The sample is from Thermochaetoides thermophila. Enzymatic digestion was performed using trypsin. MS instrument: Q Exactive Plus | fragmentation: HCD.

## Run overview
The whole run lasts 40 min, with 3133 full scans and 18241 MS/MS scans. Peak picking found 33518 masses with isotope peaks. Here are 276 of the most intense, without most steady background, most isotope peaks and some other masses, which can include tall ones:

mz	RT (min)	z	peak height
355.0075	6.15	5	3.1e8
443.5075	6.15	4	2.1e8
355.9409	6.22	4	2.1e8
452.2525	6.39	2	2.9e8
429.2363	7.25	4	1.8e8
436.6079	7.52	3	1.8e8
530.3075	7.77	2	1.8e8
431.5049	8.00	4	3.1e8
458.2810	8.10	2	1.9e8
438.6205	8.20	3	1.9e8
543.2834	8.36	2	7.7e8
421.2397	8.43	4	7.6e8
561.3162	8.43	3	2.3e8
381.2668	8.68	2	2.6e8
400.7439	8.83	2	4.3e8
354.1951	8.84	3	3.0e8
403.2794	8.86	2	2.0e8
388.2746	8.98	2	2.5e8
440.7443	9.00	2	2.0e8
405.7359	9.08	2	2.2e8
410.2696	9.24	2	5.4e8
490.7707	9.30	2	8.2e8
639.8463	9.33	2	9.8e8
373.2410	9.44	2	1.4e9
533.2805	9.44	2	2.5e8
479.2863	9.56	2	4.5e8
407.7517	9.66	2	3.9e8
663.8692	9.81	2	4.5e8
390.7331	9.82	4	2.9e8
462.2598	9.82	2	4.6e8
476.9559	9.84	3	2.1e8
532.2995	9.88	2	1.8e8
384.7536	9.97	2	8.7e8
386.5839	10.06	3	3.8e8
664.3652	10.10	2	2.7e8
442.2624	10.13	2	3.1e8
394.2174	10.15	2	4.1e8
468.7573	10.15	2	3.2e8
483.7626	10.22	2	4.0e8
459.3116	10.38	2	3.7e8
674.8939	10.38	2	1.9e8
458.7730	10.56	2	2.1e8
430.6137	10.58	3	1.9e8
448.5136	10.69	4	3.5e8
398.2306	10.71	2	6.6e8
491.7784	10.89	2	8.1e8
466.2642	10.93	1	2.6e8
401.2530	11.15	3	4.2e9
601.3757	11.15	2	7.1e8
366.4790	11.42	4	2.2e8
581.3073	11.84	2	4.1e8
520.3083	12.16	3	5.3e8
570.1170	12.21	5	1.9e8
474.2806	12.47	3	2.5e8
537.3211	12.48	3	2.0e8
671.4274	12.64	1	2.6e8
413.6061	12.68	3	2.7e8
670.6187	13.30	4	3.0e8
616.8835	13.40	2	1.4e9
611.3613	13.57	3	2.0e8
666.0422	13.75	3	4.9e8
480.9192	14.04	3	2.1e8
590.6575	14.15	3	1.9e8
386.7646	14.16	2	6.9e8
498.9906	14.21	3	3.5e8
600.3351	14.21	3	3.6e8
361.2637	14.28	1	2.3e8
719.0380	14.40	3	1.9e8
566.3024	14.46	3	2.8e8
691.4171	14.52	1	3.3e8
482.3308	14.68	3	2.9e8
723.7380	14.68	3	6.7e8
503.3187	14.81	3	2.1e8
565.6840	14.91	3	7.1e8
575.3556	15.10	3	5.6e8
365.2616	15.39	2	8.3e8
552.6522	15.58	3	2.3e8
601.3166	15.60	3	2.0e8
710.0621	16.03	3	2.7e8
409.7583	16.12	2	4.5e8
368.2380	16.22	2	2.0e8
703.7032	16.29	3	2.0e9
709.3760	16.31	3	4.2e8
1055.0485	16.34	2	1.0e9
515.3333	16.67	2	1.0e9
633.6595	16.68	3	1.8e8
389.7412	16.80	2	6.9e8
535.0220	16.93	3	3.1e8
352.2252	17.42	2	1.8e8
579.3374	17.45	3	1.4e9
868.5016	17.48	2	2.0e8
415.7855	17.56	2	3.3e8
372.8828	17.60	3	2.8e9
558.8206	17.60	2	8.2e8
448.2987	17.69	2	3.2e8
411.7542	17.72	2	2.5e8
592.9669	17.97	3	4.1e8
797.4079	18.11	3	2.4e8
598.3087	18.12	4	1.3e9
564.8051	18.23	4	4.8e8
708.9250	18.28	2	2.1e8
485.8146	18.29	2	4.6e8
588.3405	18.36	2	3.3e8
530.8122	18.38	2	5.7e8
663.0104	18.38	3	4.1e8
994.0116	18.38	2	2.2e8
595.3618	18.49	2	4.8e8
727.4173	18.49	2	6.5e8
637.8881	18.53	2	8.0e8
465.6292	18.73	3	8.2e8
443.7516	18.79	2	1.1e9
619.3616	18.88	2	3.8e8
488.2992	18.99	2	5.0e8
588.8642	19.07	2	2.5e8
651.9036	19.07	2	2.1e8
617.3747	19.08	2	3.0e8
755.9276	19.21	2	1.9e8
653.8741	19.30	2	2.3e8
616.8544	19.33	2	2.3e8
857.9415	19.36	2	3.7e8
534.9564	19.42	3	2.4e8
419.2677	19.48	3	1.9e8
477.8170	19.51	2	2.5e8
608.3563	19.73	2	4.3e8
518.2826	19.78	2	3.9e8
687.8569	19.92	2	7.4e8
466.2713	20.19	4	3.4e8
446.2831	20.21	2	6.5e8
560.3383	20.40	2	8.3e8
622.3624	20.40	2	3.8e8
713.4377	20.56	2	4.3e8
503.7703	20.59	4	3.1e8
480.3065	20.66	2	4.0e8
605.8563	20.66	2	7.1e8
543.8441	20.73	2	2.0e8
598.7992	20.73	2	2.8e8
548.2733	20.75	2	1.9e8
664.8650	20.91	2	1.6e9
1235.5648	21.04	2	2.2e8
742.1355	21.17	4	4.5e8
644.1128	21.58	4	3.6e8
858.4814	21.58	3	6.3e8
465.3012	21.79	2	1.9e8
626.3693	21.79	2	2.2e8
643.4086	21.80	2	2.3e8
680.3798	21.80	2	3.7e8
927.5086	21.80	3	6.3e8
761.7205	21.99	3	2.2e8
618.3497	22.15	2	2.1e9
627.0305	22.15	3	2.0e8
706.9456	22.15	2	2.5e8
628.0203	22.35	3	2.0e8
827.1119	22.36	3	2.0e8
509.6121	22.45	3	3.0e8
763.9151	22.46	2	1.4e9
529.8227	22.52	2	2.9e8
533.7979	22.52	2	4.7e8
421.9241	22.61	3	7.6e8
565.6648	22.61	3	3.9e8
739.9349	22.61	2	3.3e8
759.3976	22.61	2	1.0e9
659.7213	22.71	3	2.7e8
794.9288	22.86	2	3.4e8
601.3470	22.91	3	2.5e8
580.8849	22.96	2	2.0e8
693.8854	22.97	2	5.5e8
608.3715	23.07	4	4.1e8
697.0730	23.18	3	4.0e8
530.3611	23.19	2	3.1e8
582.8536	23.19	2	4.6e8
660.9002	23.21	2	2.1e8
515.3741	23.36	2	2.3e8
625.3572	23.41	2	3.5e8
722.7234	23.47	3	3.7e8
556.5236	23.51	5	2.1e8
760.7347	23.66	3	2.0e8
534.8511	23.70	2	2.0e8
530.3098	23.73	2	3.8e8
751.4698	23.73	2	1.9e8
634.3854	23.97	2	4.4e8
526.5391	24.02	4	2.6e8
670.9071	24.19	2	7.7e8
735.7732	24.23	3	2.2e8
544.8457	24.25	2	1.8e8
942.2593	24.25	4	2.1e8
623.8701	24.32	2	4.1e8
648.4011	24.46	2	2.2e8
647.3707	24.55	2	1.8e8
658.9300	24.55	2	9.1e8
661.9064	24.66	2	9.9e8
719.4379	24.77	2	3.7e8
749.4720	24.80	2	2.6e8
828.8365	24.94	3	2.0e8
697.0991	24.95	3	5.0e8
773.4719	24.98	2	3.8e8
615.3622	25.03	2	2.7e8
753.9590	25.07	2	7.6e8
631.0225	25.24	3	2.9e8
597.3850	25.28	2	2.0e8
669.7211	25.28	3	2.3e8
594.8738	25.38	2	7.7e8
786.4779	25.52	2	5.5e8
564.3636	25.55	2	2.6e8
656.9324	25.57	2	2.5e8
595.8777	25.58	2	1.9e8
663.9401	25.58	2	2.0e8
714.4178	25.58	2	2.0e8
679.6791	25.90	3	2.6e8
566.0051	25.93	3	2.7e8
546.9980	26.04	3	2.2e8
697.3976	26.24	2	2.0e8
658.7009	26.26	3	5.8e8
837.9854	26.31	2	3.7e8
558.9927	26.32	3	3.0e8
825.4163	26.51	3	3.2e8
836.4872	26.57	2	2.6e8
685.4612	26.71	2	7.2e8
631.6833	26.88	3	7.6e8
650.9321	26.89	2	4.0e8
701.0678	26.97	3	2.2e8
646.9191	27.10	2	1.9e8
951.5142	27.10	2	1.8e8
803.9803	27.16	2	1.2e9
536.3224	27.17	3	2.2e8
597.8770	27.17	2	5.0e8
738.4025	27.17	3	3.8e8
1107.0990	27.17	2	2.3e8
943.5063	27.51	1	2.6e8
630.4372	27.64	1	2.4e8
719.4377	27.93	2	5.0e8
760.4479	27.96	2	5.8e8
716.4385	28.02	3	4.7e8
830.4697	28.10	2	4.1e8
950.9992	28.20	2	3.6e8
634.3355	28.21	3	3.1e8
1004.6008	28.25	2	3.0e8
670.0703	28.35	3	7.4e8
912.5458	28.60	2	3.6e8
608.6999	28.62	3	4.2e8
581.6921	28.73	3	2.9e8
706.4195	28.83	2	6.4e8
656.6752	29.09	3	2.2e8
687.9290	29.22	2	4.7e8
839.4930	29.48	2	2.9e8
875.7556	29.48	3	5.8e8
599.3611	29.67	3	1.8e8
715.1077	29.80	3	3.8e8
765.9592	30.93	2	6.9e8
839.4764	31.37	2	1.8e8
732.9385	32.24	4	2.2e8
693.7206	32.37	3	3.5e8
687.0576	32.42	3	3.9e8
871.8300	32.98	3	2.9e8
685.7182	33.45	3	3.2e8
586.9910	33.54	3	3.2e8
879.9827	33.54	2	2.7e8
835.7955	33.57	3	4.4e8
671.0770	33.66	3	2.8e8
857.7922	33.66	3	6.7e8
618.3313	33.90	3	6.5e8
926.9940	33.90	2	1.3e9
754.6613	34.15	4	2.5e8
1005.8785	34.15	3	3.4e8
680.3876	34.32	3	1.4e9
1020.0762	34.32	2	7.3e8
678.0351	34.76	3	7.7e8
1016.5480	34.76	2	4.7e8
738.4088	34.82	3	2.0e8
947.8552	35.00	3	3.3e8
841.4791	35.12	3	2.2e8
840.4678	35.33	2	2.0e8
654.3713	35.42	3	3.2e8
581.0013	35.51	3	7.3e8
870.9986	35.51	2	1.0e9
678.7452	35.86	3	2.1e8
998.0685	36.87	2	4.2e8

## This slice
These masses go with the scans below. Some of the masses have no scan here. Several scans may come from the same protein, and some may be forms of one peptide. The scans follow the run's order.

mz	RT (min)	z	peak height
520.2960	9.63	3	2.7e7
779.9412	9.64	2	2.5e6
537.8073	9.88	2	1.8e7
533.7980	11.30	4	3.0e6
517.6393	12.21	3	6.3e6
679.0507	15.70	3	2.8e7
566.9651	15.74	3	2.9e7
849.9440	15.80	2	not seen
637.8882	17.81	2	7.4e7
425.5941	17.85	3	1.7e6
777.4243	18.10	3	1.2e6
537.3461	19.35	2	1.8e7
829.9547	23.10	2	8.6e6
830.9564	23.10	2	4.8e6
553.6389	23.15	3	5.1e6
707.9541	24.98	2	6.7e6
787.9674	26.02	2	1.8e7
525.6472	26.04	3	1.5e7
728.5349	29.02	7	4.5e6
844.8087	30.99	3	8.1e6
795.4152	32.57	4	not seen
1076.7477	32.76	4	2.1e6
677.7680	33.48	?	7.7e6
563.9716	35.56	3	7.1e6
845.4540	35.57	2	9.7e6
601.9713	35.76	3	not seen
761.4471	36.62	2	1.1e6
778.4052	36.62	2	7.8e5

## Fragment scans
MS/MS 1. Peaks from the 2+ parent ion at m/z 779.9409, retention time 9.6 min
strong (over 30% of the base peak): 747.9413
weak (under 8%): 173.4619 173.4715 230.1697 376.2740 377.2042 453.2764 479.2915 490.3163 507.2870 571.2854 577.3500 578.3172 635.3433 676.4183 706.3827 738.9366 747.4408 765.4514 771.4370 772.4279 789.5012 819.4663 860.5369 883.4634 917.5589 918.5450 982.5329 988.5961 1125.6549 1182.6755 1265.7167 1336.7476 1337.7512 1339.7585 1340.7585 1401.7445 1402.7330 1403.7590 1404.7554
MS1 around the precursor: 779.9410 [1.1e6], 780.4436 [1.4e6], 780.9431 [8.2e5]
Assignments: 376.2740: y1, 490.3163: y3, 577.3500: y4, 676.4183: y5, 789.5012: y6, 860.5369: y7, 917.5589: y8, 988.5961: y9, 1125.6549: y10, 1182.6755: y11, 377.2042: b1, 571.2854: b3, 883.4634: b7, 982.5329: b8, 507.2870: b3-CH4SO, 635.3433: b5-CH4SO, 706.3827: b6-CH4SO, 819.4663: b7-CH4SO, 747.9413: p-CH4SO^2, 230.1697: tag ion
Sequences that fit:
  [TMT6plex]-M[Oxidation]GHAGAIVSGGK[TMT6plex] (prob. 0.99)

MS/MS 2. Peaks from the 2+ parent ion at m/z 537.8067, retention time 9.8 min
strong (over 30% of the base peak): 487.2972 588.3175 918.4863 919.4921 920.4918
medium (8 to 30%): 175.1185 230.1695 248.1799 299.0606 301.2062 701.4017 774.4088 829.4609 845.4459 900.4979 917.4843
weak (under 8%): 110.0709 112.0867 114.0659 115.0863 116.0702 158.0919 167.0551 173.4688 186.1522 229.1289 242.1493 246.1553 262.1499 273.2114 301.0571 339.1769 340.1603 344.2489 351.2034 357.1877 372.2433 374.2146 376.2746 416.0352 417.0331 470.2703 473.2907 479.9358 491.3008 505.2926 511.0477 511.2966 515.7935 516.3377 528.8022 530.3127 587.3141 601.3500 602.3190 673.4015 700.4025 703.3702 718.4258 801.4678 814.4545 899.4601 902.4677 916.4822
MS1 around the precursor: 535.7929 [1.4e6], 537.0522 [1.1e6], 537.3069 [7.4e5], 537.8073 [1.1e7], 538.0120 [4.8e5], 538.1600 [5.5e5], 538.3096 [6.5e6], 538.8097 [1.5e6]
Assignments: 175.1185: y1, 246.1553: y2, 374.2146: y3, 487.2972: y4, 602.3190: y5, 703.3702: y6, 774.4088: y7, 301.2062: b1, 372.2433: b2, 473.2907: b3, 588.3175: b4, 701.4017: b5, 829.4609: b6, 900.4979: b7, 158.0919: y1-NH3, 229.1289: y2-NH3, 357.1877: y3-NH3, 470.2703: y4-NH3, 273.2114: a1, 344.2489: a2, 673.4015: a5, 801.4678: a6, 528.8022: p-H2O^2, 242.1493: internal LQ, 112.0867: R-NH3 immonium, 230.1695: tag ion
Sequences that fit:
  [TMT6plex]-AATDLQAR (prob. 0.99)

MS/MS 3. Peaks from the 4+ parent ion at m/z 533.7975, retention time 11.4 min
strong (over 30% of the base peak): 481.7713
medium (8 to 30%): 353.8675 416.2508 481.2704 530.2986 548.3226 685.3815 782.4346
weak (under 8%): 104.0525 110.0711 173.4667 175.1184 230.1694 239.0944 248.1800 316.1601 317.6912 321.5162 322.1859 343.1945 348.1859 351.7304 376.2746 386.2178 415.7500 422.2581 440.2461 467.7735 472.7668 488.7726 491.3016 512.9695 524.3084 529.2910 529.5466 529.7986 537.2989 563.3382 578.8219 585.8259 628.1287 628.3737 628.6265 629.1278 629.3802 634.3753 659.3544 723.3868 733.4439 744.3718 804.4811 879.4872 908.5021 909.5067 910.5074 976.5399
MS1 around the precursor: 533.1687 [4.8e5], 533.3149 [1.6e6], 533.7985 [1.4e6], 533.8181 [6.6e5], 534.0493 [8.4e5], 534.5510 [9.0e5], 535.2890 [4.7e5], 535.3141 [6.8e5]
Assignments: 376.2746: y1, 491.3016: y2, 548.3226: y3, 685.3815: y4, 343.1945: y4^2, 782.4346: y5, 879.4872: y6, 440.2461: y6^2, 976.5399: y7, 488.7726: y7^2, 537.2989: y8^2, 585.8259: y9^2, 351.7304: b2^2, 416.2508: b3^2, 481.7713: b4^2, 530.2986: b5^2, 578.8219: b6^2, 472.7668: b4-H2O^2, 529.2910: p-H2O^4, 529.5466: p-NH3^4, 104.0525: M immonium, 110.0711: H immonium, 230.1694: tag ion, 529.7986: p-NH3^4 13C
Sequences that fit:
  [TMT6plex]-K[TMT6plex]DEMPPPPPHGDK[TMT6plex] (prob. 0.99)

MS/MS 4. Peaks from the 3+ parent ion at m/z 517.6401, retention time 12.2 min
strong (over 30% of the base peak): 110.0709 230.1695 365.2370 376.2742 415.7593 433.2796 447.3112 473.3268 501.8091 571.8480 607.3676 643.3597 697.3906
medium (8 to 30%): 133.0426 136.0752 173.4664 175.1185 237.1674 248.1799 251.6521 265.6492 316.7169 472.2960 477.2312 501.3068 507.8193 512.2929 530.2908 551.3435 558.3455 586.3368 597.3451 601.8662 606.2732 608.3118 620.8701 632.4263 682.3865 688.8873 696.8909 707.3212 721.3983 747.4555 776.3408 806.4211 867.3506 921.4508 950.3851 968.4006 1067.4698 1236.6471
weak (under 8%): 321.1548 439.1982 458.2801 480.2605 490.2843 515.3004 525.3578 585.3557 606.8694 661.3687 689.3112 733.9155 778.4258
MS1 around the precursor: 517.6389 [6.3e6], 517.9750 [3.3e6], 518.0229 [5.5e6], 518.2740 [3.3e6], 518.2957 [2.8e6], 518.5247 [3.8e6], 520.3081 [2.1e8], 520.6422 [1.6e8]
Assignments: 175.1185: y1, 608.3118: y5, 721.3983: y6, 597.3451: y8^2, 415.7593: b3^2, 472.2960: b4^2, 507.8193: b5^2, 571.8480: b6^2, 607.3676: b7^2, 321.1548: y2-NH3, 136.0752: Y immonium, 230.1695: tag ion
Sequences that fit:
  [TMT6plex]-QK[TMT6plex]DIAQAYR (prob. 0.90)

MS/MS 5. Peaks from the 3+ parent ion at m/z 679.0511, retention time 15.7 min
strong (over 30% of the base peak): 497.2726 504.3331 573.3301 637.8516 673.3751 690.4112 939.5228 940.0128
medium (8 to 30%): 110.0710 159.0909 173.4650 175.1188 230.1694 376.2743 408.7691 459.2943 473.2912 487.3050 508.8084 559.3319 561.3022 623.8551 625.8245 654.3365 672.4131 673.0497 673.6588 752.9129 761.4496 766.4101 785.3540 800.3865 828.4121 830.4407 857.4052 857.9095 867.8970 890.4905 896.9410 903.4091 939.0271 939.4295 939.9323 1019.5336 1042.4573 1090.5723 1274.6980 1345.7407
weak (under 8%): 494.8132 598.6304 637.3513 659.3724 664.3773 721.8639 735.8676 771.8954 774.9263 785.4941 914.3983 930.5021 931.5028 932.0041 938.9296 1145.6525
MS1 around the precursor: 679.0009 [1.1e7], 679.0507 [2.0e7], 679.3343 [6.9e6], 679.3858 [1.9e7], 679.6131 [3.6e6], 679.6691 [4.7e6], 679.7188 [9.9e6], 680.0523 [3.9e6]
Assignments: 376.2743: y1, 504.3331: y2, 690.4112: y3, 761.4496: y4, 890.4905: y5, 1019.5336: y6, 1090.5723: y7, 408.7691: b3^2, 473.2912: b4^2, 508.8084: b5^2, 1145.6525: b6, 573.3301: b6^2, 1274.6980: b7, 637.8516: b7^2, 1345.7407: b8, 673.3751: b8^2, 766.4101: b9^2, 830.4407: b10^2, 487.3050: y2-NH3, 673.0497: p-H2O^3, 159.0909: W immonium, 230.1694: tag ion
Sequences that fit:
  [TMT6plex]-K[TMT6plex]TQEAEEAWQK[TMT6plex] (prob. 0.99)

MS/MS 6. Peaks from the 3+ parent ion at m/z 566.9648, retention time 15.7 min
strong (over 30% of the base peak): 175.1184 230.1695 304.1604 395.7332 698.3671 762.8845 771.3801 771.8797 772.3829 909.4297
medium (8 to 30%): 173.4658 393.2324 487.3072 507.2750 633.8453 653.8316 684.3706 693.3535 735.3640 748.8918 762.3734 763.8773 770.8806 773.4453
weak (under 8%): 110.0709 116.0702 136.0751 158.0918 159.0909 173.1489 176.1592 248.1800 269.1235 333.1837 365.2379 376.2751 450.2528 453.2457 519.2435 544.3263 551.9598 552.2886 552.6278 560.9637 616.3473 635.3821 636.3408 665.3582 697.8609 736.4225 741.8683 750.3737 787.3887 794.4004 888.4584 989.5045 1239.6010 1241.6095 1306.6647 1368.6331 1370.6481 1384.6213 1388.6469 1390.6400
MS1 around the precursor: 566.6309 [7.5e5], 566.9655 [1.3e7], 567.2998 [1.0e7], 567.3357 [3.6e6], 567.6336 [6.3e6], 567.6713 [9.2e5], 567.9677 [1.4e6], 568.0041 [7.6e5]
Assignments: 175.1184: y1, 304.1604: y2, 395.7332: y4^2, 453.2457: y5^2, 1306.6647: y9, 653.8316: y9^2, 393.2324: b1, 450.2528: b2, 507.2750: b3, 693.3535: b4, 794.4004: b5, 909.4297: b6, 633.8453: b7^2, 698.3671: b8^2, 762.8845: b9^2, 158.0918: y1-NH3, 888.4584: y5-NH3, 989.5045: y6-NH3, 365.2379: a1, 665.3582: a4, 560.9637: p-H2O^3, 487.3072: internal K[TMT6plex]E, 616.3473: internal K[TMT6plex]EE, 136.0751: Y immonium, 159.0909: W immonium, 230.1695: tag ion
Sequences that fit:
  [TMT6plex]-YGGWTDK[TMT6plex]EER (prob. 0.99)

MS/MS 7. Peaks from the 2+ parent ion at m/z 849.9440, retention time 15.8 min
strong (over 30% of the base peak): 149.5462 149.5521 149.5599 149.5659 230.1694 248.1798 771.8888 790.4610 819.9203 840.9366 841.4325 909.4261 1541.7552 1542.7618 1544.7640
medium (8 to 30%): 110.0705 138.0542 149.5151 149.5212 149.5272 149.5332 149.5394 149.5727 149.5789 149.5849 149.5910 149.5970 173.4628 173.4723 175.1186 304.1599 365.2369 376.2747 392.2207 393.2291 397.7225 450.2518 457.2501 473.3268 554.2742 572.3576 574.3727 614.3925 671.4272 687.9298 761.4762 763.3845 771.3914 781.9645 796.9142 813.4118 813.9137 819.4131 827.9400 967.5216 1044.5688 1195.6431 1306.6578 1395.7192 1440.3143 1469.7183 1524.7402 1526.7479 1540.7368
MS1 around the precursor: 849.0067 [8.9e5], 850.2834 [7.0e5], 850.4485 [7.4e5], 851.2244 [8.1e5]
The same neutral mass as scan 6, in a different charge state and at about the same time. Recurring here: scan 6's b1, b2, b6, y1, y2 and y9.
Assignments: 175.1186: y1, 304.1599: y2, 790.4610: y4, 1306.6578: y9, 393.2291: b1, 450.2518: b2, 909.4261: b6, 1395.7192: b8, 1524.7402: b9, 365.2369: a1, 840.9366: p-H2O^2, 841.4325: p-NH3^2, 230.1694: tag ion
Sequences that fit:
  [TMT6plex]-YGGWTDK[TMT6plex]EER (prob. 0.95)

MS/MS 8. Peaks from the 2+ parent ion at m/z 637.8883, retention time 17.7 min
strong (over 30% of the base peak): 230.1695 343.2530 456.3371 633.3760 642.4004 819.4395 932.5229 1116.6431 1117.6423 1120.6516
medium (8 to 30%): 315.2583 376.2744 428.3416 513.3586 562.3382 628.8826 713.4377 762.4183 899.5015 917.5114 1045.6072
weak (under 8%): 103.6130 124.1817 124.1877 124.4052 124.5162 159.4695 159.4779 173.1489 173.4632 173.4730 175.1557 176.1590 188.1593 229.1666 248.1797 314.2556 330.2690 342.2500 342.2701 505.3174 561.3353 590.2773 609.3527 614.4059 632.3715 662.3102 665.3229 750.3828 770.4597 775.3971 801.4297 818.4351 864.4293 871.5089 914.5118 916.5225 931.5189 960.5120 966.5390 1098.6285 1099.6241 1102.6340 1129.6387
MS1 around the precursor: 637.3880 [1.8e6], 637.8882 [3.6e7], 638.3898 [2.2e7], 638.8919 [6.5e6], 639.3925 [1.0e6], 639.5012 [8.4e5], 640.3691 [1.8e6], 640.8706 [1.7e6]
Assignments: 376.2744: y1, 505.3174: y2, 562.3382: y3, 633.3760: y4, 762.4183: y5, 819.4395: y6, 932.5229: y7, 343.2530: b1, 456.3371: b2, 513.3586: b3, 642.4004: b4, 713.4377: b5, 770.4597: b6, 899.5015: b7, 801.4297: y6-H2O, 914.5118: y7-H2O, 315.2583: a1, 428.3416: a2, 614.4059: a4, 871.5089: a7, 628.8826: p-H2O^2, 230.1695: tag ion
Sequences that fit:
  [TMT6plex]-LIGEAGEK[TMT6plex] (prob. 0.99)

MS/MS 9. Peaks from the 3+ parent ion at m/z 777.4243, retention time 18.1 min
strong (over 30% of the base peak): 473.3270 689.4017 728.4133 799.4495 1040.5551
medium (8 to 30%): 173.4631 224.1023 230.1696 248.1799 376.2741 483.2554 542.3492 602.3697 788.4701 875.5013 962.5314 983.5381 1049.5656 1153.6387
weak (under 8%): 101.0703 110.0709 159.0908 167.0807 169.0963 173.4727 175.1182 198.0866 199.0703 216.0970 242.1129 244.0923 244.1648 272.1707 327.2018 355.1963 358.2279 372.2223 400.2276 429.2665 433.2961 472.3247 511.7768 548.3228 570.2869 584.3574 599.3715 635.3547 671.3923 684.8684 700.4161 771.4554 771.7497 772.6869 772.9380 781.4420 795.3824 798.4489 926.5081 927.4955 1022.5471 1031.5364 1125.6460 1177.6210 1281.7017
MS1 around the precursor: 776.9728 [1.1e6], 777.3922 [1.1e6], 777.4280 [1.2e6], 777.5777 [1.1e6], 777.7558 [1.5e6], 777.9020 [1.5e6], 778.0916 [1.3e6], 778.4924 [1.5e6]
Assignments: 376.2741: y1, 473.3270: y2, 602.3697: y3, 689.4017: y4, 788.4701: y5, 875.5013: y6, 962.5314: y7, 1049.5656: y8, 1177.6210: y9, 358.2279: b1, 429.2665: b2, 542.3492: b3, 599.3715: b4, 728.4133: b5, 799.4495: b6, 983.5381: b8, 1040.5551: b9, 1153.6387: b10, 1281.7017: b11, 584.3574: y3-H2O, 671.3923: y4-H2O, 781.4420: b6-H2O, 1022.5471: b9-H2O, 700.4161: a5, 771.4554: a6, 1125.6460: a10, 771.7497: p-NH3^3, 169.0963: internal AP, 198.0866: internal QS-H2O, 216.0970: internal QS, 224.1023: internal PSG-H2O, 242.1129: internal PSG, 355.1963: internal PSGL, 483.2554: internal PSGLQ, 570.2869: internal PSGLQS, 101.0703: Q immonium, 230.1696: tag ion
Sequences that fit:
  [TMT6plex]-QALGEAPSGLQSSSVSEPK[TMT6plex] (prob. 0.99)

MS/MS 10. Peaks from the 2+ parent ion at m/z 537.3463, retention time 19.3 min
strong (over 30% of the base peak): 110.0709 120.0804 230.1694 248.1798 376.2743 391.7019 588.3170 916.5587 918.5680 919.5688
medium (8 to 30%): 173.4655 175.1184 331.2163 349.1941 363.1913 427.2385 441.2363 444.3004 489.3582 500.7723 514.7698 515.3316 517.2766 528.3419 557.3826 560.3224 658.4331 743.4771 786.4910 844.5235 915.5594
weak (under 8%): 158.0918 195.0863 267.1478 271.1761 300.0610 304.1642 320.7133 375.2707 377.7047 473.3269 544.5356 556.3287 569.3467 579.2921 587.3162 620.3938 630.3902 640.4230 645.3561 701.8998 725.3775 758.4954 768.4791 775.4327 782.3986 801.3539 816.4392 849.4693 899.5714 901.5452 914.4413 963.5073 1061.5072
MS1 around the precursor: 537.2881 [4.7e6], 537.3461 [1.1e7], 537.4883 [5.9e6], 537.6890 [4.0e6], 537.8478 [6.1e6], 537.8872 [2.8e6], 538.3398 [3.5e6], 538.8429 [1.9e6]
Assignments: 175.1184: y1, 630.3902: y5, 743.4771: y6, 331.2163: b1, 444.3004: b2, 557.3826: b3, 658.4331: b4, 786.4910: b5, 899.5714: b6, 158.0918: y1-NH3, 271.1761: y2-NH3, 640.4230: b4-H2O, 768.4791: b5-H2O, 758.4954: a5, 528.3419: p-H2O^2, 230.1694: tag ion
Sequences that fit:
  [TMT6plex]-TLITQIR (prob. 0.99)

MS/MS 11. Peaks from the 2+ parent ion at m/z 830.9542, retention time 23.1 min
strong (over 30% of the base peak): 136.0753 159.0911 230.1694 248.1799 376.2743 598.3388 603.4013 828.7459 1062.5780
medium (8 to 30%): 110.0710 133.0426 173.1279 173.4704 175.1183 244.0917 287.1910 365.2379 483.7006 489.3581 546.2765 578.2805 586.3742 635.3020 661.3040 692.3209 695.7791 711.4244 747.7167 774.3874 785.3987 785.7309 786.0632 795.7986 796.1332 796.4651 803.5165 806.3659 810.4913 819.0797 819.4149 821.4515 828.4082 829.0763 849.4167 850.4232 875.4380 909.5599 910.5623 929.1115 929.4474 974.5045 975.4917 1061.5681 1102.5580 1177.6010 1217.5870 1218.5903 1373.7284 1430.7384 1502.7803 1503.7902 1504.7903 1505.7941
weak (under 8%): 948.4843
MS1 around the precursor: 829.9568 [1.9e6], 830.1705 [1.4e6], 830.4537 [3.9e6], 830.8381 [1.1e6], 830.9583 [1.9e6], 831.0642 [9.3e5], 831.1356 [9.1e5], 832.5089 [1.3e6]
Assignments: 175.1183: y1, 849.4167: y8, 948.4843: y9, 1061.5681: y10, 287.1910: b1, 598.3388: b4, 711.4244: b5, 810.4913: b6, 909.5599: b7, 136.0753: Y immonium, 230.1694: tag ion, 850.4232: y8 13C, 910.5623: b7 13C, 1062.5780: y10 13C
Sequences that fit:
  [TMT6plex]-GPVDLVVSGPNYGR isolated at M+2 (prob. 0.80)

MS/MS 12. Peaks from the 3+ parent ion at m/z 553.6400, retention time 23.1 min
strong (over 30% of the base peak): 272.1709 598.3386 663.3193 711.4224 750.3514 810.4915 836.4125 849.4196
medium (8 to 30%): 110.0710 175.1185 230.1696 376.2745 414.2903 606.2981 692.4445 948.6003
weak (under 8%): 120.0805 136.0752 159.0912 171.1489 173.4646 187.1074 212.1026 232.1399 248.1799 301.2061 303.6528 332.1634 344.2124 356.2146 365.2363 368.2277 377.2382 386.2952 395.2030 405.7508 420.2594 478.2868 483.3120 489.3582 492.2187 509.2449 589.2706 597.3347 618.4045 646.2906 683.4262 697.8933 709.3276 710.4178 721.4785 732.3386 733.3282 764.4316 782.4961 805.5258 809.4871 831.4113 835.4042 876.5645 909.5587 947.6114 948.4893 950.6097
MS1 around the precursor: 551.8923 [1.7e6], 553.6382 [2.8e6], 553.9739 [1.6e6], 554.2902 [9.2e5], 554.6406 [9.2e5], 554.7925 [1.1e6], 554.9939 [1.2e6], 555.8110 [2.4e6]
Assignments: 175.1185: y1, 232.1399: y2, 395.2030: y3, 509.2449: y4, 606.2981: y5, 303.6528: y5^2, 663.3193: y6, 332.1634: y6^2, 750.3514: y7, 849.4196: y8, 948.4893: y9, 483.3120: b3, 598.3386: b4, 711.4224: b5, 810.4915: b6, 909.5587: b7, 492.2187: y4-NH3, 589.2706: y5-NH3, 646.2906: y6-NH3, 732.3386: y7-H2O, 733.3282: y7-NH3, 831.4113: y8-H2O, 683.4262: a5, 782.4961: a6, 187.1074: internal VS, 212.1026: internal PN, 136.0752: Y immonium, 230.1696: tag ion
Sequences that fit:
  [TMT6plex]-GPVDLVVSGPNYGR (prob. 0.99)

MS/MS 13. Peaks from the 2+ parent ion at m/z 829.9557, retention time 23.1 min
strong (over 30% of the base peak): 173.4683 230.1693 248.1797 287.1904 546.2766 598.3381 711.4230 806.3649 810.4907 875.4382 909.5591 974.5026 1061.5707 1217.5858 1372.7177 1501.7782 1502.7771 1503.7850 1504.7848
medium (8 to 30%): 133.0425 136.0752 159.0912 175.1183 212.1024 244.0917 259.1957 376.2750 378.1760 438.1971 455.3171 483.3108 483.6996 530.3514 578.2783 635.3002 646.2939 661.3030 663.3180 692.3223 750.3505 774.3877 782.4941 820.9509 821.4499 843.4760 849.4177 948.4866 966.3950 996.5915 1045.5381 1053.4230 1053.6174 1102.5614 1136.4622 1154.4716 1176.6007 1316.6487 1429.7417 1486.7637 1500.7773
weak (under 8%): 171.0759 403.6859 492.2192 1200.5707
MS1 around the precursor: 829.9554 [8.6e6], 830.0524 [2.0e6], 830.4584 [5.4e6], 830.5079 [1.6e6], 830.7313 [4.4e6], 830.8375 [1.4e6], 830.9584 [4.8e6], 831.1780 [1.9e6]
Same neutral mass as scan 12, at another charge and at about the same time. Recurring here: that scan's b5, b6, b7, y1, y6, y7, y8 and y9.
Assignments: 175.1183: y1, 663.3180: y6, 750.3505: y7, 849.4177: y8, 948.4866: y9, 1061.5707: y10, 1176.6007: y11, 1372.7177: y13, 287.1904: b1, 483.3108: b3, 598.3381: b4, 711.4230: b5, 810.4907: b6, 909.5591: b7, 996.5915: b8, 1053.6174: b9, 378.1760: y3-NH3, 492.2192: y4-NH3, 646.2939: y6-NH3, 259.1957: a1, 455.3171: a3, 782.4941: a6, 820.9509: p-H2O^2, 212.1024: internal PN, 136.0752: Y immonium, 230.1693: tag ion, 821.4499: p-H2O^2 13C
Sequences that fit:
  [TMT6plex]-GPVDLVVSGPNYGR (prob. 0.99)

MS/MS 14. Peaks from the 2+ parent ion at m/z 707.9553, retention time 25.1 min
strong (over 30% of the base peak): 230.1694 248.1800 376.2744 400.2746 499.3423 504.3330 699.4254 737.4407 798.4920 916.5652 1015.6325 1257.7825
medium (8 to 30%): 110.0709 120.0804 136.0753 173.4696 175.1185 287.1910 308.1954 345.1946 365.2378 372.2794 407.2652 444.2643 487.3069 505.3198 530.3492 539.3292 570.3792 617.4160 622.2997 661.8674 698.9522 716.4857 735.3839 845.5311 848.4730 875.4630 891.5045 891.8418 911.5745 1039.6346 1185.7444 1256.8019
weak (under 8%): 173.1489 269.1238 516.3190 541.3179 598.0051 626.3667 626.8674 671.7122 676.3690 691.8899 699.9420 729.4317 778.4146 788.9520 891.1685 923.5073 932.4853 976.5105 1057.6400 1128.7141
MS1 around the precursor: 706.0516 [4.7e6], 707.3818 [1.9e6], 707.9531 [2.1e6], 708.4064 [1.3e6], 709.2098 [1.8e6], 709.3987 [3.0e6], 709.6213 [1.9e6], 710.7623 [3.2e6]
Assignments: 376.2744: y1, 504.3330: y2, 617.4160: y3, 716.4857: y4, 845.5311: y5, 916.5652: y6, 1015.6325: y7, 1128.7141: y8, 287.1910: b1, 400.2746: b2, 499.3423: b3, 570.3792: b4, 699.4254: b5, 798.4920: b6, 911.5745: b7, 1039.6346: b8, 487.3069: y2-NH3, 372.2794: a2, 698.9522: p-H2O^2, 230.1694: tag ion
Sequences that fit:
  [TMT6plex]-GIVAEVIQK[TMT6plex] (prob. 0.99)

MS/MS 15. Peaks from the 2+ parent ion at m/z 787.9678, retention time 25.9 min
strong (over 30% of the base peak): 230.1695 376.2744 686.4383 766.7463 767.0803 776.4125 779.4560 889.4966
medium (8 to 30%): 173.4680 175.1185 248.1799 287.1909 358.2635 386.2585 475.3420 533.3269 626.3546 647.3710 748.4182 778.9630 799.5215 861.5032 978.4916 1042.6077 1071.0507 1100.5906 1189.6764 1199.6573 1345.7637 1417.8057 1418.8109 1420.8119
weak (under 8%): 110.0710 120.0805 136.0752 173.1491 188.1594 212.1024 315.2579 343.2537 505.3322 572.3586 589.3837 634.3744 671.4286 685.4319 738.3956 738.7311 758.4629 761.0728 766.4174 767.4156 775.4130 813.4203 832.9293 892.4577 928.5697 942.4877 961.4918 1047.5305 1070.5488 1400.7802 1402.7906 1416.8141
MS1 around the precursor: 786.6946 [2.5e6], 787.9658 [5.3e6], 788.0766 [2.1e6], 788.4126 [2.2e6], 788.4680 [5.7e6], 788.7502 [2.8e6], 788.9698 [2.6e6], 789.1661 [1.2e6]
Assignments: 376.2744: y1, 475.3420: y2, 589.3837: y3, 686.4383: y4, 799.5215: y5, 928.5697: y6, 1042.6077: y7, 1189.6764: y8, 287.1909: b1, 386.2585: b2, 533.3269: b3, 647.3710: b4, 776.4125: b5, 889.4966: b6, 1100.5906: b8, 1199.6573: b9, 572.3586: y3-NH3, 358.2635: a2, 505.3322: a3, 748.4182: a5, 861.5032: a6, 778.9630: p-H2O^2, 779.4560: p-NH3^2, 212.1024: internal PN, 120.0805: F immonium, 230.1695: tag ion
Sequences that fit:
  [TMT6plex]-GVFNELPNVK[TMT6plex] (prob. 0.99)

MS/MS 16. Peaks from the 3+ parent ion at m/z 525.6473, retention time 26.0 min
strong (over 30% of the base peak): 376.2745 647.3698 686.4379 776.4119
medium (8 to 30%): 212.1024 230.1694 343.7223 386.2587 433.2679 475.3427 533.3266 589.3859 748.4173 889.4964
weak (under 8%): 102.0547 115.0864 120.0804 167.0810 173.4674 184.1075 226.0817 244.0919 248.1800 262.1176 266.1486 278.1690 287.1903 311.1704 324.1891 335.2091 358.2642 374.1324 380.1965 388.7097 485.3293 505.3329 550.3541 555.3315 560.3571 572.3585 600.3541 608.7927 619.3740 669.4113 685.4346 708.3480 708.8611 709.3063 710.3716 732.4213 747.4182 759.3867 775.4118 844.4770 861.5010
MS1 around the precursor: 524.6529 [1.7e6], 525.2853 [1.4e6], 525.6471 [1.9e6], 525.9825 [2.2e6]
Same neutral mass as scan 15, in a different charge state and at about the same time. Shared peaks include that scan's b3, b4, b5, b6, y1, y2, y3 and y4.
Assignments: 376.2745: y1, 475.3427: y2, 589.3859: y3, 686.4379: y4, 343.7223: y4^2, 287.1903: b1, 386.2587: b2, 533.3266: b3, 647.3698: b4, 776.4119: b5, 889.4964: b6, 572.3585: y3-NH3, 669.4113: y4-NH3, 335.2091: y4-NH3^2, 759.3867: b5-NH3, 358.2642: a2, 505.3329: a3, 619.3740: a4, 748.4173: a5, 861.5010: a6, 184.1075: internal PN-CO, 212.1024: internal PN, 226.0817: internal NE-H2O, 244.0919: internal NE, 262.1176: internal FN, 311.1704: internal PNV, 102.0547: E immonium, 120.0804: F immonium, 230.1694: tag ion
Sequences that fit:
  [TMT6plex]-GVFNELPNVK[TMT6plex] (prob. 0.99)

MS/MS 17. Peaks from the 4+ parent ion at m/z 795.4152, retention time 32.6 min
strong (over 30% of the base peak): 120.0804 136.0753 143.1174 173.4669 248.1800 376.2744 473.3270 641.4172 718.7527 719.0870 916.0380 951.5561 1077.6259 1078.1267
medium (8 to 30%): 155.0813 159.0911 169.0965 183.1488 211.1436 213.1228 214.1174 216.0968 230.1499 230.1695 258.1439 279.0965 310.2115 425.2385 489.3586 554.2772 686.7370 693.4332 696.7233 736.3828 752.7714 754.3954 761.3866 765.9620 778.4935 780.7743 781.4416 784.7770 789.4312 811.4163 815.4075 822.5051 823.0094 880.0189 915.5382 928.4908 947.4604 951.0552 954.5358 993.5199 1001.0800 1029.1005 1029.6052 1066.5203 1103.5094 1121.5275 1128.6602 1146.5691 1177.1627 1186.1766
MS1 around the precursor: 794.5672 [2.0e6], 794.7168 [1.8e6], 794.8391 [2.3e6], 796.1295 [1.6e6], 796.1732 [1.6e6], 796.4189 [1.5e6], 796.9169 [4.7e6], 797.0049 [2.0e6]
Assignments: 376.2744: y1, 473.3270: y2, 641.4172: y4, 761.3866: b5, 947.4604: b6, 1121.5275: b8, 1103.5094: b8-H2O, 120.0804: F immonium, 159.0911: W immonium, 230.1695: tag ion
Sequences that fit:
  [TMT6plex]-STLDDWSSFASQPIVPSASGGFAPAPK[TMT6plex] (prob. 0.60)

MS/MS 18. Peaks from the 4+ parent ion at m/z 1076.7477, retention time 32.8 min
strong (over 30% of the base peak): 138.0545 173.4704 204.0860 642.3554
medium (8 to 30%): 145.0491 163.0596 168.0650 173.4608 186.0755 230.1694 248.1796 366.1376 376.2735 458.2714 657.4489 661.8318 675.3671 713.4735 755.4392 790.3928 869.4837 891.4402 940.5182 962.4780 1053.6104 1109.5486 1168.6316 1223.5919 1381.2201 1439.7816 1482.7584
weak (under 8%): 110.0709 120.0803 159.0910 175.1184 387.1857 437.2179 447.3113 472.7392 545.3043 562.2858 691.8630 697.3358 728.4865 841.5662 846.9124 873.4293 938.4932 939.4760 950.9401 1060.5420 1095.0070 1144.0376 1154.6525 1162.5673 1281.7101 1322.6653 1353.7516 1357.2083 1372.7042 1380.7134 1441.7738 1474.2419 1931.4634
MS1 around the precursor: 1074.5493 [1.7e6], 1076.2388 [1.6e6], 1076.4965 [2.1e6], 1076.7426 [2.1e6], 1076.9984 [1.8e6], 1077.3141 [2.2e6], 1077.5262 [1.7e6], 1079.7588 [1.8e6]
Assignments: 175.1184: y1, 458.2714: y4, 545.3043: y5, 642.3554: y6, 755.4392: y7, 869.4837: y8, 940.5182: y9, 1053.6104: y10, 1168.6316: y11, 1281.7101: y12, 1439.7816: y14, 562.2858: b3, 675.3671: b4, 790.3928: b5, 891.4402: b6, 962.4780: b7, 1109.5486: b8, 1223.5919: b9, 1322.6653: b10, 873.4293: b6-H2O, 138.0545: oxonium HexNAc fragment, 168.0650: oxonium HexNAc-2H2O, 186.0755: oxonium HexNAc-H2O, 204.0860: oxonium HexNAc, 366.1376: oxonium HexHexNAc, 1381.2201: Y0^2, 1482.7584: Y1^2, 387.1857: internal SALD, 120.0803: F immonium, 230.1694: tag ion
Sequences that fit:
  [TMT6plex]-C[Carbamidomethyl]TALDTAFN[Glycan:HexNAc2Hex7]VSALDLANLPSPSVR isolated at M+2 (prob. 0.90)

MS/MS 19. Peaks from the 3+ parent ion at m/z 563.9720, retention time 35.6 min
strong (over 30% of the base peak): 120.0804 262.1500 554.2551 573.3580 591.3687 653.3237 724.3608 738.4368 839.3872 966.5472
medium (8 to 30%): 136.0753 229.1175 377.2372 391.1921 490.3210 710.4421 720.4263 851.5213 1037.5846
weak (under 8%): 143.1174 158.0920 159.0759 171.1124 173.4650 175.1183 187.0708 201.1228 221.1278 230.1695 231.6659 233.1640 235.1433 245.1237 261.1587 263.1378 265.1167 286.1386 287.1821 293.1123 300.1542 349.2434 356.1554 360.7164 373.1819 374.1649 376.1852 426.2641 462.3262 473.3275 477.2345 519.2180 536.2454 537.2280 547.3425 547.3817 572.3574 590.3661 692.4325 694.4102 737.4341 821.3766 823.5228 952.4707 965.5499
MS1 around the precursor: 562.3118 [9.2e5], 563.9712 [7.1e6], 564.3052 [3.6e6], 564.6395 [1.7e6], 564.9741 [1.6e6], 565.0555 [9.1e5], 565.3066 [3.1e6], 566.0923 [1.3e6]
Assignments: 175.1183: y1, 262.1500: y2, 391.1921: y3, 554.2551: y4, 653.3237: y5, 724.3608: y6, 839.3872: y7, 952.4707: y8, 377.2372: b1, 490.3210: b2, 591.3687: b3, 738.4368: b4, 851.5213: b5, 966.5472: b6, 1037.5846: b7, 158.0920: y1-NH3, 245.1237: y2-NH3, 373.1819: y3-H2O, 374.1649: y3-NH3, 536.2454: y4-H2O, 537.2280: y4-NH3, 821.3766: y7-H2O, 573.3580: b3-H2O, 720.4263: b4-H2O, 349.2434: a1, 462.3262: a2, 710.4421: a4, 823.5228: a5, 143.1174: internal AV-CO, 159.0759: internal DA-CO, 171.1124: internal AV, 187.0708: internal DA, 201.1228: internal ID-CO, 229.1175: internal ID, 233.1640: internal FI-CO, 235.1433: internal VY-CO, 261.1587: internal FI, 263.1378: internal VY, 265.1167: internal YE-CO, 286.1386: internal DAV, 293.1123: internal YE, 300.1542: internal IDA, 376.1852: internal FID, 477.2345: internal TFID, 120.0804: F immonium, 136.0753: Y immonium, 230.1695: tag ion
Sequences that fit:
  [TMT6plex]-FITFIDAVYESR (prob. 0.99)

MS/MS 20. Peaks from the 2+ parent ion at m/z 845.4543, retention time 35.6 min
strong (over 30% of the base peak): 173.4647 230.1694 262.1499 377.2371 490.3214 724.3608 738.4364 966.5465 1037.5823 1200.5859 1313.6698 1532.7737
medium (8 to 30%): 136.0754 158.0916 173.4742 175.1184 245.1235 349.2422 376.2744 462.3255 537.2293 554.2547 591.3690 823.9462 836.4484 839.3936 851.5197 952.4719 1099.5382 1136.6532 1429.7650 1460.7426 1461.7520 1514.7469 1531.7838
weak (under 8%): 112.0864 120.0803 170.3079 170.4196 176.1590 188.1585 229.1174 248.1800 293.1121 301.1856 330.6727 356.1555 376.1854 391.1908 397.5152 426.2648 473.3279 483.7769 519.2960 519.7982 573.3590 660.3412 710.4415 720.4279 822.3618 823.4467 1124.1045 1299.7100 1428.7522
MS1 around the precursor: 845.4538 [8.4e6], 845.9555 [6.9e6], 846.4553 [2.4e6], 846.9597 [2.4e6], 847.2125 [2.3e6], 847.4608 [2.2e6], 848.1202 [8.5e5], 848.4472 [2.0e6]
The same neutral mass as scan 19, in a different charge state and at about the same time. Shared peaks include that scan's b7, y1, y2, y3, y4, y6, y7 and y8.
Assignments: 175.1184: y1, 262.1499: y2, 391.1908: y3, 554.2547: y4, 724.3608: y6, 839.3936: y7, 952.4719: y8, 1099.5382: y9, 1200.5859: y10, 1313.6698: y11, 377.2371: b1, 490.3214: b2, 591.3690: b3, 738.4364: b4, 851.5197: b5, 966.5465: b6, 1037.5823: b7, 1136.6532: b8, 1299.7100: b9, 1428.7522: b10, 158.0916: y1-NH3, 245.1235: y2-NH3, 537.2293: y4-NH3, 822.3618: y7-NH3, 573.3590: b3-H2O, 720.4279: b4-H2O, 349.2422: a1, 462.3255: a2, 710.4415: a4, 836.4484: p-H2O^2, 229.1174: internal ID, 293.1121: internal YE, 376.1854: internal FID, 112.0864: R-NH3 immonium, 120.0803: F immonium, 136.0754: Y immonium, 230.1694: tag ion, 1429.7650: b10 13C
Sequences that fit:
  [TMT6plex]-FITFIDAVYESR (prob. 0.99)

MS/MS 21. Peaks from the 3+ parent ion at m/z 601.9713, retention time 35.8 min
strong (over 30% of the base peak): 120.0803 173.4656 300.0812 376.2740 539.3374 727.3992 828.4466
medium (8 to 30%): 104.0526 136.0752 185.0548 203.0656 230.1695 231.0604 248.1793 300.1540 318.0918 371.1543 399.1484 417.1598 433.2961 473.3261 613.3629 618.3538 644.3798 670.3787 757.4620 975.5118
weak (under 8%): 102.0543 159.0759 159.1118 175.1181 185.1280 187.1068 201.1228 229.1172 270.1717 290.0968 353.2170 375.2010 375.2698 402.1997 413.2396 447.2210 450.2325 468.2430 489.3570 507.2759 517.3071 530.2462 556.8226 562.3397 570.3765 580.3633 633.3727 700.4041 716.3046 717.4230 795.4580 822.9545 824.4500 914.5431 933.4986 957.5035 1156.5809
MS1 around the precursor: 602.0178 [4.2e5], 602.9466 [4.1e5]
Assignments: 376.2740: y1, 539.3374: y2, 270.1717: y2^2, 670.3787: y3, 727.3992: y4, 828.4466: y5, 975.5118: y6, 231.0604: b2, 318.0918: b3, 417.1598: b4, 530.2462: b5, 716.3046: b7, 957.5035: y6-H2O, 300.0812: b3-H2O, 399.1484: b4-H2O, 203.0656: a2, 290.0968: a3, 159.0759: internal TG, 159.1118: internal SV-CO, 185.1280: internal IA, 187.1068: internal SV, 201.1228: internal DL-CO, 229.1172: internal DL, 300.1540: internal IAD, 413.2396: internal IADL, 447.2210: internal ADLF, 104.0526: M immonium, 120.0803: F immonium, 136.0752: Y immonium, 230.1695: tag ion
Sequences that fit:
  DDSVIADLFTGMYK[TMT6plex] (prob. 0.99)

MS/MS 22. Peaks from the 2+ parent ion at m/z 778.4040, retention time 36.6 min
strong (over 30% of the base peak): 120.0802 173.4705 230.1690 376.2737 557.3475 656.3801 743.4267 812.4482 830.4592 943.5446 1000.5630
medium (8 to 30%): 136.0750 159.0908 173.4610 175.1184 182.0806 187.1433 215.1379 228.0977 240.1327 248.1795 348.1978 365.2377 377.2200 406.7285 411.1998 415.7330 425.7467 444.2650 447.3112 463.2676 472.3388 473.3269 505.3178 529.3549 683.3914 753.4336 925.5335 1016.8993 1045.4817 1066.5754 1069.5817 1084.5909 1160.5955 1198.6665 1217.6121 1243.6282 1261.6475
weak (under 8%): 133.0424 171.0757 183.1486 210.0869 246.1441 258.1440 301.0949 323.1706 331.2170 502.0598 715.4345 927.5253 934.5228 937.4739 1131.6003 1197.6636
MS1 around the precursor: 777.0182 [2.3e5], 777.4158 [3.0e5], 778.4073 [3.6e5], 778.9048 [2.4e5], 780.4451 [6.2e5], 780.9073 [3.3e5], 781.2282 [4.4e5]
Assignments: 182.0806: y1, 444.2650: b2, 557.3475: b3, 743.4267: b4, 830.4592: b5, 943.5446: b6, 1000.5630: b7, 1160.5955: b8, 1261.6475: b9, 812.4482: b5-H2O, 925.5335: b6-H2O, 1243.6282: b9-H2O, 529.3549: a3, 715.4345: a4, 187.1433: internal TL-CO, 215.1379: internal TL, 240.1327: internal SLG-H2O, 258.1440: internal SLG, 133.0424: C(cam) immonium, 136.0750: Y immonium, 159.0908: W immonium, 230.1690: tag ion
Sequences that fit:
  [TMT6plex]-VDIWSLGC[Carbamidomethyl]TLY (prob. 0.99)

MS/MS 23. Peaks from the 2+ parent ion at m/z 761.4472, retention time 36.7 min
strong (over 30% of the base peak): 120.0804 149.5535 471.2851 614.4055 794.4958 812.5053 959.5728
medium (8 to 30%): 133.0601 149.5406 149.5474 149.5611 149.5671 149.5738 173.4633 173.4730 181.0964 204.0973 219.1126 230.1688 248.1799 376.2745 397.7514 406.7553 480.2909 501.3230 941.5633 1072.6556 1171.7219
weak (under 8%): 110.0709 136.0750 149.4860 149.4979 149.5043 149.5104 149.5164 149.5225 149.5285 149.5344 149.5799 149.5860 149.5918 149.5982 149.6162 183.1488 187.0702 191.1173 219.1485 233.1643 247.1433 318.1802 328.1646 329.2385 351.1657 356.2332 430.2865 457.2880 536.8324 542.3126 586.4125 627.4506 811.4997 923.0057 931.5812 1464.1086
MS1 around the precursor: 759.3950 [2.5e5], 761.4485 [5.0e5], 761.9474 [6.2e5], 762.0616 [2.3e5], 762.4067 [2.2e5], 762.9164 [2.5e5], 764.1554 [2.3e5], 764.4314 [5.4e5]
Assignments: 133.0601: y1, 204.0973: y2, 351.1657: y3, 329.2385: b1, 430.2865: b2, 501.3230: b3, 614.4055: b4, 812.5053: b6, 959.5728: b7, 1072.6556: b8, 1171.7219: b9, 187.0702: y2-NH3, 794.4958: b6-H2O, 941.5633: b7-H2O, 586.4125: a4, 931.5812: a7, 191.1173: internal FA-CO, 219.1126: internal FA, 219.1485: internal VF-CO, 247.1433: internal VF, 318.1802: internal VFA, 120.0804: F immonium, 230.1688: tag ion
Sequences that fit:
  [TMT6plex]-VTALPTFIVFAN (prob. 0.99)

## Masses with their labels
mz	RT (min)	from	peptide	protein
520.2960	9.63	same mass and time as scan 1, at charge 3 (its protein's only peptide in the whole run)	[TMT6plex]-M[Oxidation]GHAGAIVSGGK[TMT6plex]	Succinate--CoA ligase [ADP-forming] subunit alpha, mitochondrial (G0SH58) (rests on one peptide)
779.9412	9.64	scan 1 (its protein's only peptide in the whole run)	[TMT6plex]-M[Oxidation]GHAGAIVSGGK[TMT6plex]	Succinate--CoA ligase [ADP-forming] subunit alpha, mitochondrial (G0SH58) (rests on one peptide)
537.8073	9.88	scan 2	[TMT6plex]-AATDLQAR	Ubiquitin carboxyl-terminal hydrolase-like protein (G0S6J3)
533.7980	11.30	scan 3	[TMT6plex]-K[TMT6plex]DEMPPPPPHGDK[TMT6plex]	Mitochondrial import inner membrane translocase subunit TIM44 (G0SC98)
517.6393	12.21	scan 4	[TMT6plex]-QK[TMT6plex]DIAQAYR	Putative thioredoxin protein (G0SHR8)
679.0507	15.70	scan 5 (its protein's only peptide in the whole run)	[TMT6plex]-K[TMT6plex]TQEAEEAWQK[TMT6plex]	Tyrosine--tRNA ligase (G0SD63) (rests on one peptide)
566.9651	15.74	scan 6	[TMT6plex]-YGGWTDK[TMT6plex]EER	Mitochondrial import inner membrane translocase subunit TIM44 (G0SC98)
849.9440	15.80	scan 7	[TMT6plex]-YGGWTDK[TMT6plex]EER	Mitochondrial import inner membrane translocase subunit TIM44 (G0SC98)
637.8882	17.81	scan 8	[TMT6plex]-LIGEAGEK[TMT6plex]	Putative thioredoxin protein (G0SHR8)
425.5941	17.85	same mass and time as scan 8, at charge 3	[TMT6plex]-LIGEAGEK[TMT6plex]	Putative thioredoxin protein (G0SHR8)
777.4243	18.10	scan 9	[TMT6plex]-QALGEAPSGLQSSSVSEPK[TMT6plex]	Putative vacuolar-protein sorting-associated protein (G0S6K8)
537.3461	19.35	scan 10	[TMT6plex]-TLITQIR	Putative vacuolar-protein sorting-associated protein (G0S6K8)
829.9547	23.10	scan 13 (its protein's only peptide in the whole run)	[TMT6plex]-GPVDLVVSGPNYGR	Tubulin-tyrosine ligase-like protein (G0SAN5) (rests on one peptide)
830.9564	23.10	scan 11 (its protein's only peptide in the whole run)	[TMT6plex]-GPVDLVVSGPNYGR isolated at M+2 (uncertain)	Tubulin-tyrosine ligase-like protein (G0SAN5), if the peptide is right (rests on one peptide)
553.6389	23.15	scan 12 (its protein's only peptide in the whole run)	[TMT6plex]-GPVDLVVSGPNYGR	Tubulin-tyrosine ligase-like protein (G0SAN5) (rests on one peptide)
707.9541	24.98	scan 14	[TMT6plex]-GIVAEVIQK[TMT6plex]	Ubiquitin carboxyl-terminal hydrolase-like protein (G0S6J3)
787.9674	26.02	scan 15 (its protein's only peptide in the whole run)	[TMT6plex]-GVFNELPNVK[TMT6plex]	Large ribosomal subunit protein mL50 (G0S991) (rests on one peptide)
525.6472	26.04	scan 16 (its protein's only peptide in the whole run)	[TMT6plex]-GVFNELPNVK[TMT6plex]	Large ribosomal subunit protein mL50 (G0S991) (rests on one peptide)
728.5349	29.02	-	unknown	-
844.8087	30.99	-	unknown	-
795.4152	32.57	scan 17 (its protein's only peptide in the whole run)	[TMT6plex]-STLDDWSSFASQPIVPSASGGFAPAPK[TMT6plex] (uncertain)	ARF GTPase activator-like protein (G0S912), if the peptide is right (rests on one peptide)
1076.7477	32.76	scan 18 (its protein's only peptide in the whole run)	[TMT6plex]-C[Carbamidomethyl]TALDTAFN[Glycan:HexNAc2Hex7]VSALDLANLPSPSVR isolated at M+2	Peptidyl-tRNA hydrolase-like protein (G0S241) (rests on one peptide)
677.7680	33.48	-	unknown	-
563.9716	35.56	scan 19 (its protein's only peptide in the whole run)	[TMT6plex]-FITFIDAVYESR	Uncharacterized protein (G0S7A0) (rests on one peptide)
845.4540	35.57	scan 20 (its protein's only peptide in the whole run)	[TMT6plex]-FITFIDAVYESR	Uncharacterized protein (G0S7A0) (rests on one peptide)
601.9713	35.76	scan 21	DDSVIADLFTGMYK[TMT6plex]	Ubiquitin carboxyl-terminal hydrolase-like protein (G0S6J3)
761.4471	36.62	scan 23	[TMT6plex]-VTALPTFIVFAN	Putative thioredoxin protein (G0SHR8)
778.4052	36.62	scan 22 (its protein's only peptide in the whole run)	[TMT6plex]-VDIWSLGC[Carbamidomethyl]TLY	non-specific serine/threonine protein kinase (G0SDV7) (rests on one peptide)

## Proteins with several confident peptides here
- Scans 2, 14 and 21: 3 peptides of Ubiquitin carboxyl-terminal hydrolase-like protein (CTHT_0026420, G0S6J3, Chaetomium thermophilum). These scans cover residues 986-993, 1910-1923 and 2016-2024 of its 2887 residues.
- Scans 3, 6 and 7: 2 peptides of Mitochondrial import inner membrane translocase subunit TIM44 (CTHT_0056450, G0SC98, Chaetomium thermophilum). These scans cover residues 127-139 and 263-272 of its 522 residues.
- Scans 4, 8 and 23: 3 peptides of Putative thioredoxin protein (CTHT_0073130, G0SHR8, Chaetomium thermophilum). These scans cover residues 66-86 and 311-318 of its 333 residues.
- Scans 9 and 10: 2 peptides of Putative vacuolar-protein sorting-associated protein (CTHT_0026570, G0S6K8, Chaetomium thermophilum). These scans cover residues 45-51 and 179-197 of its 224 residues.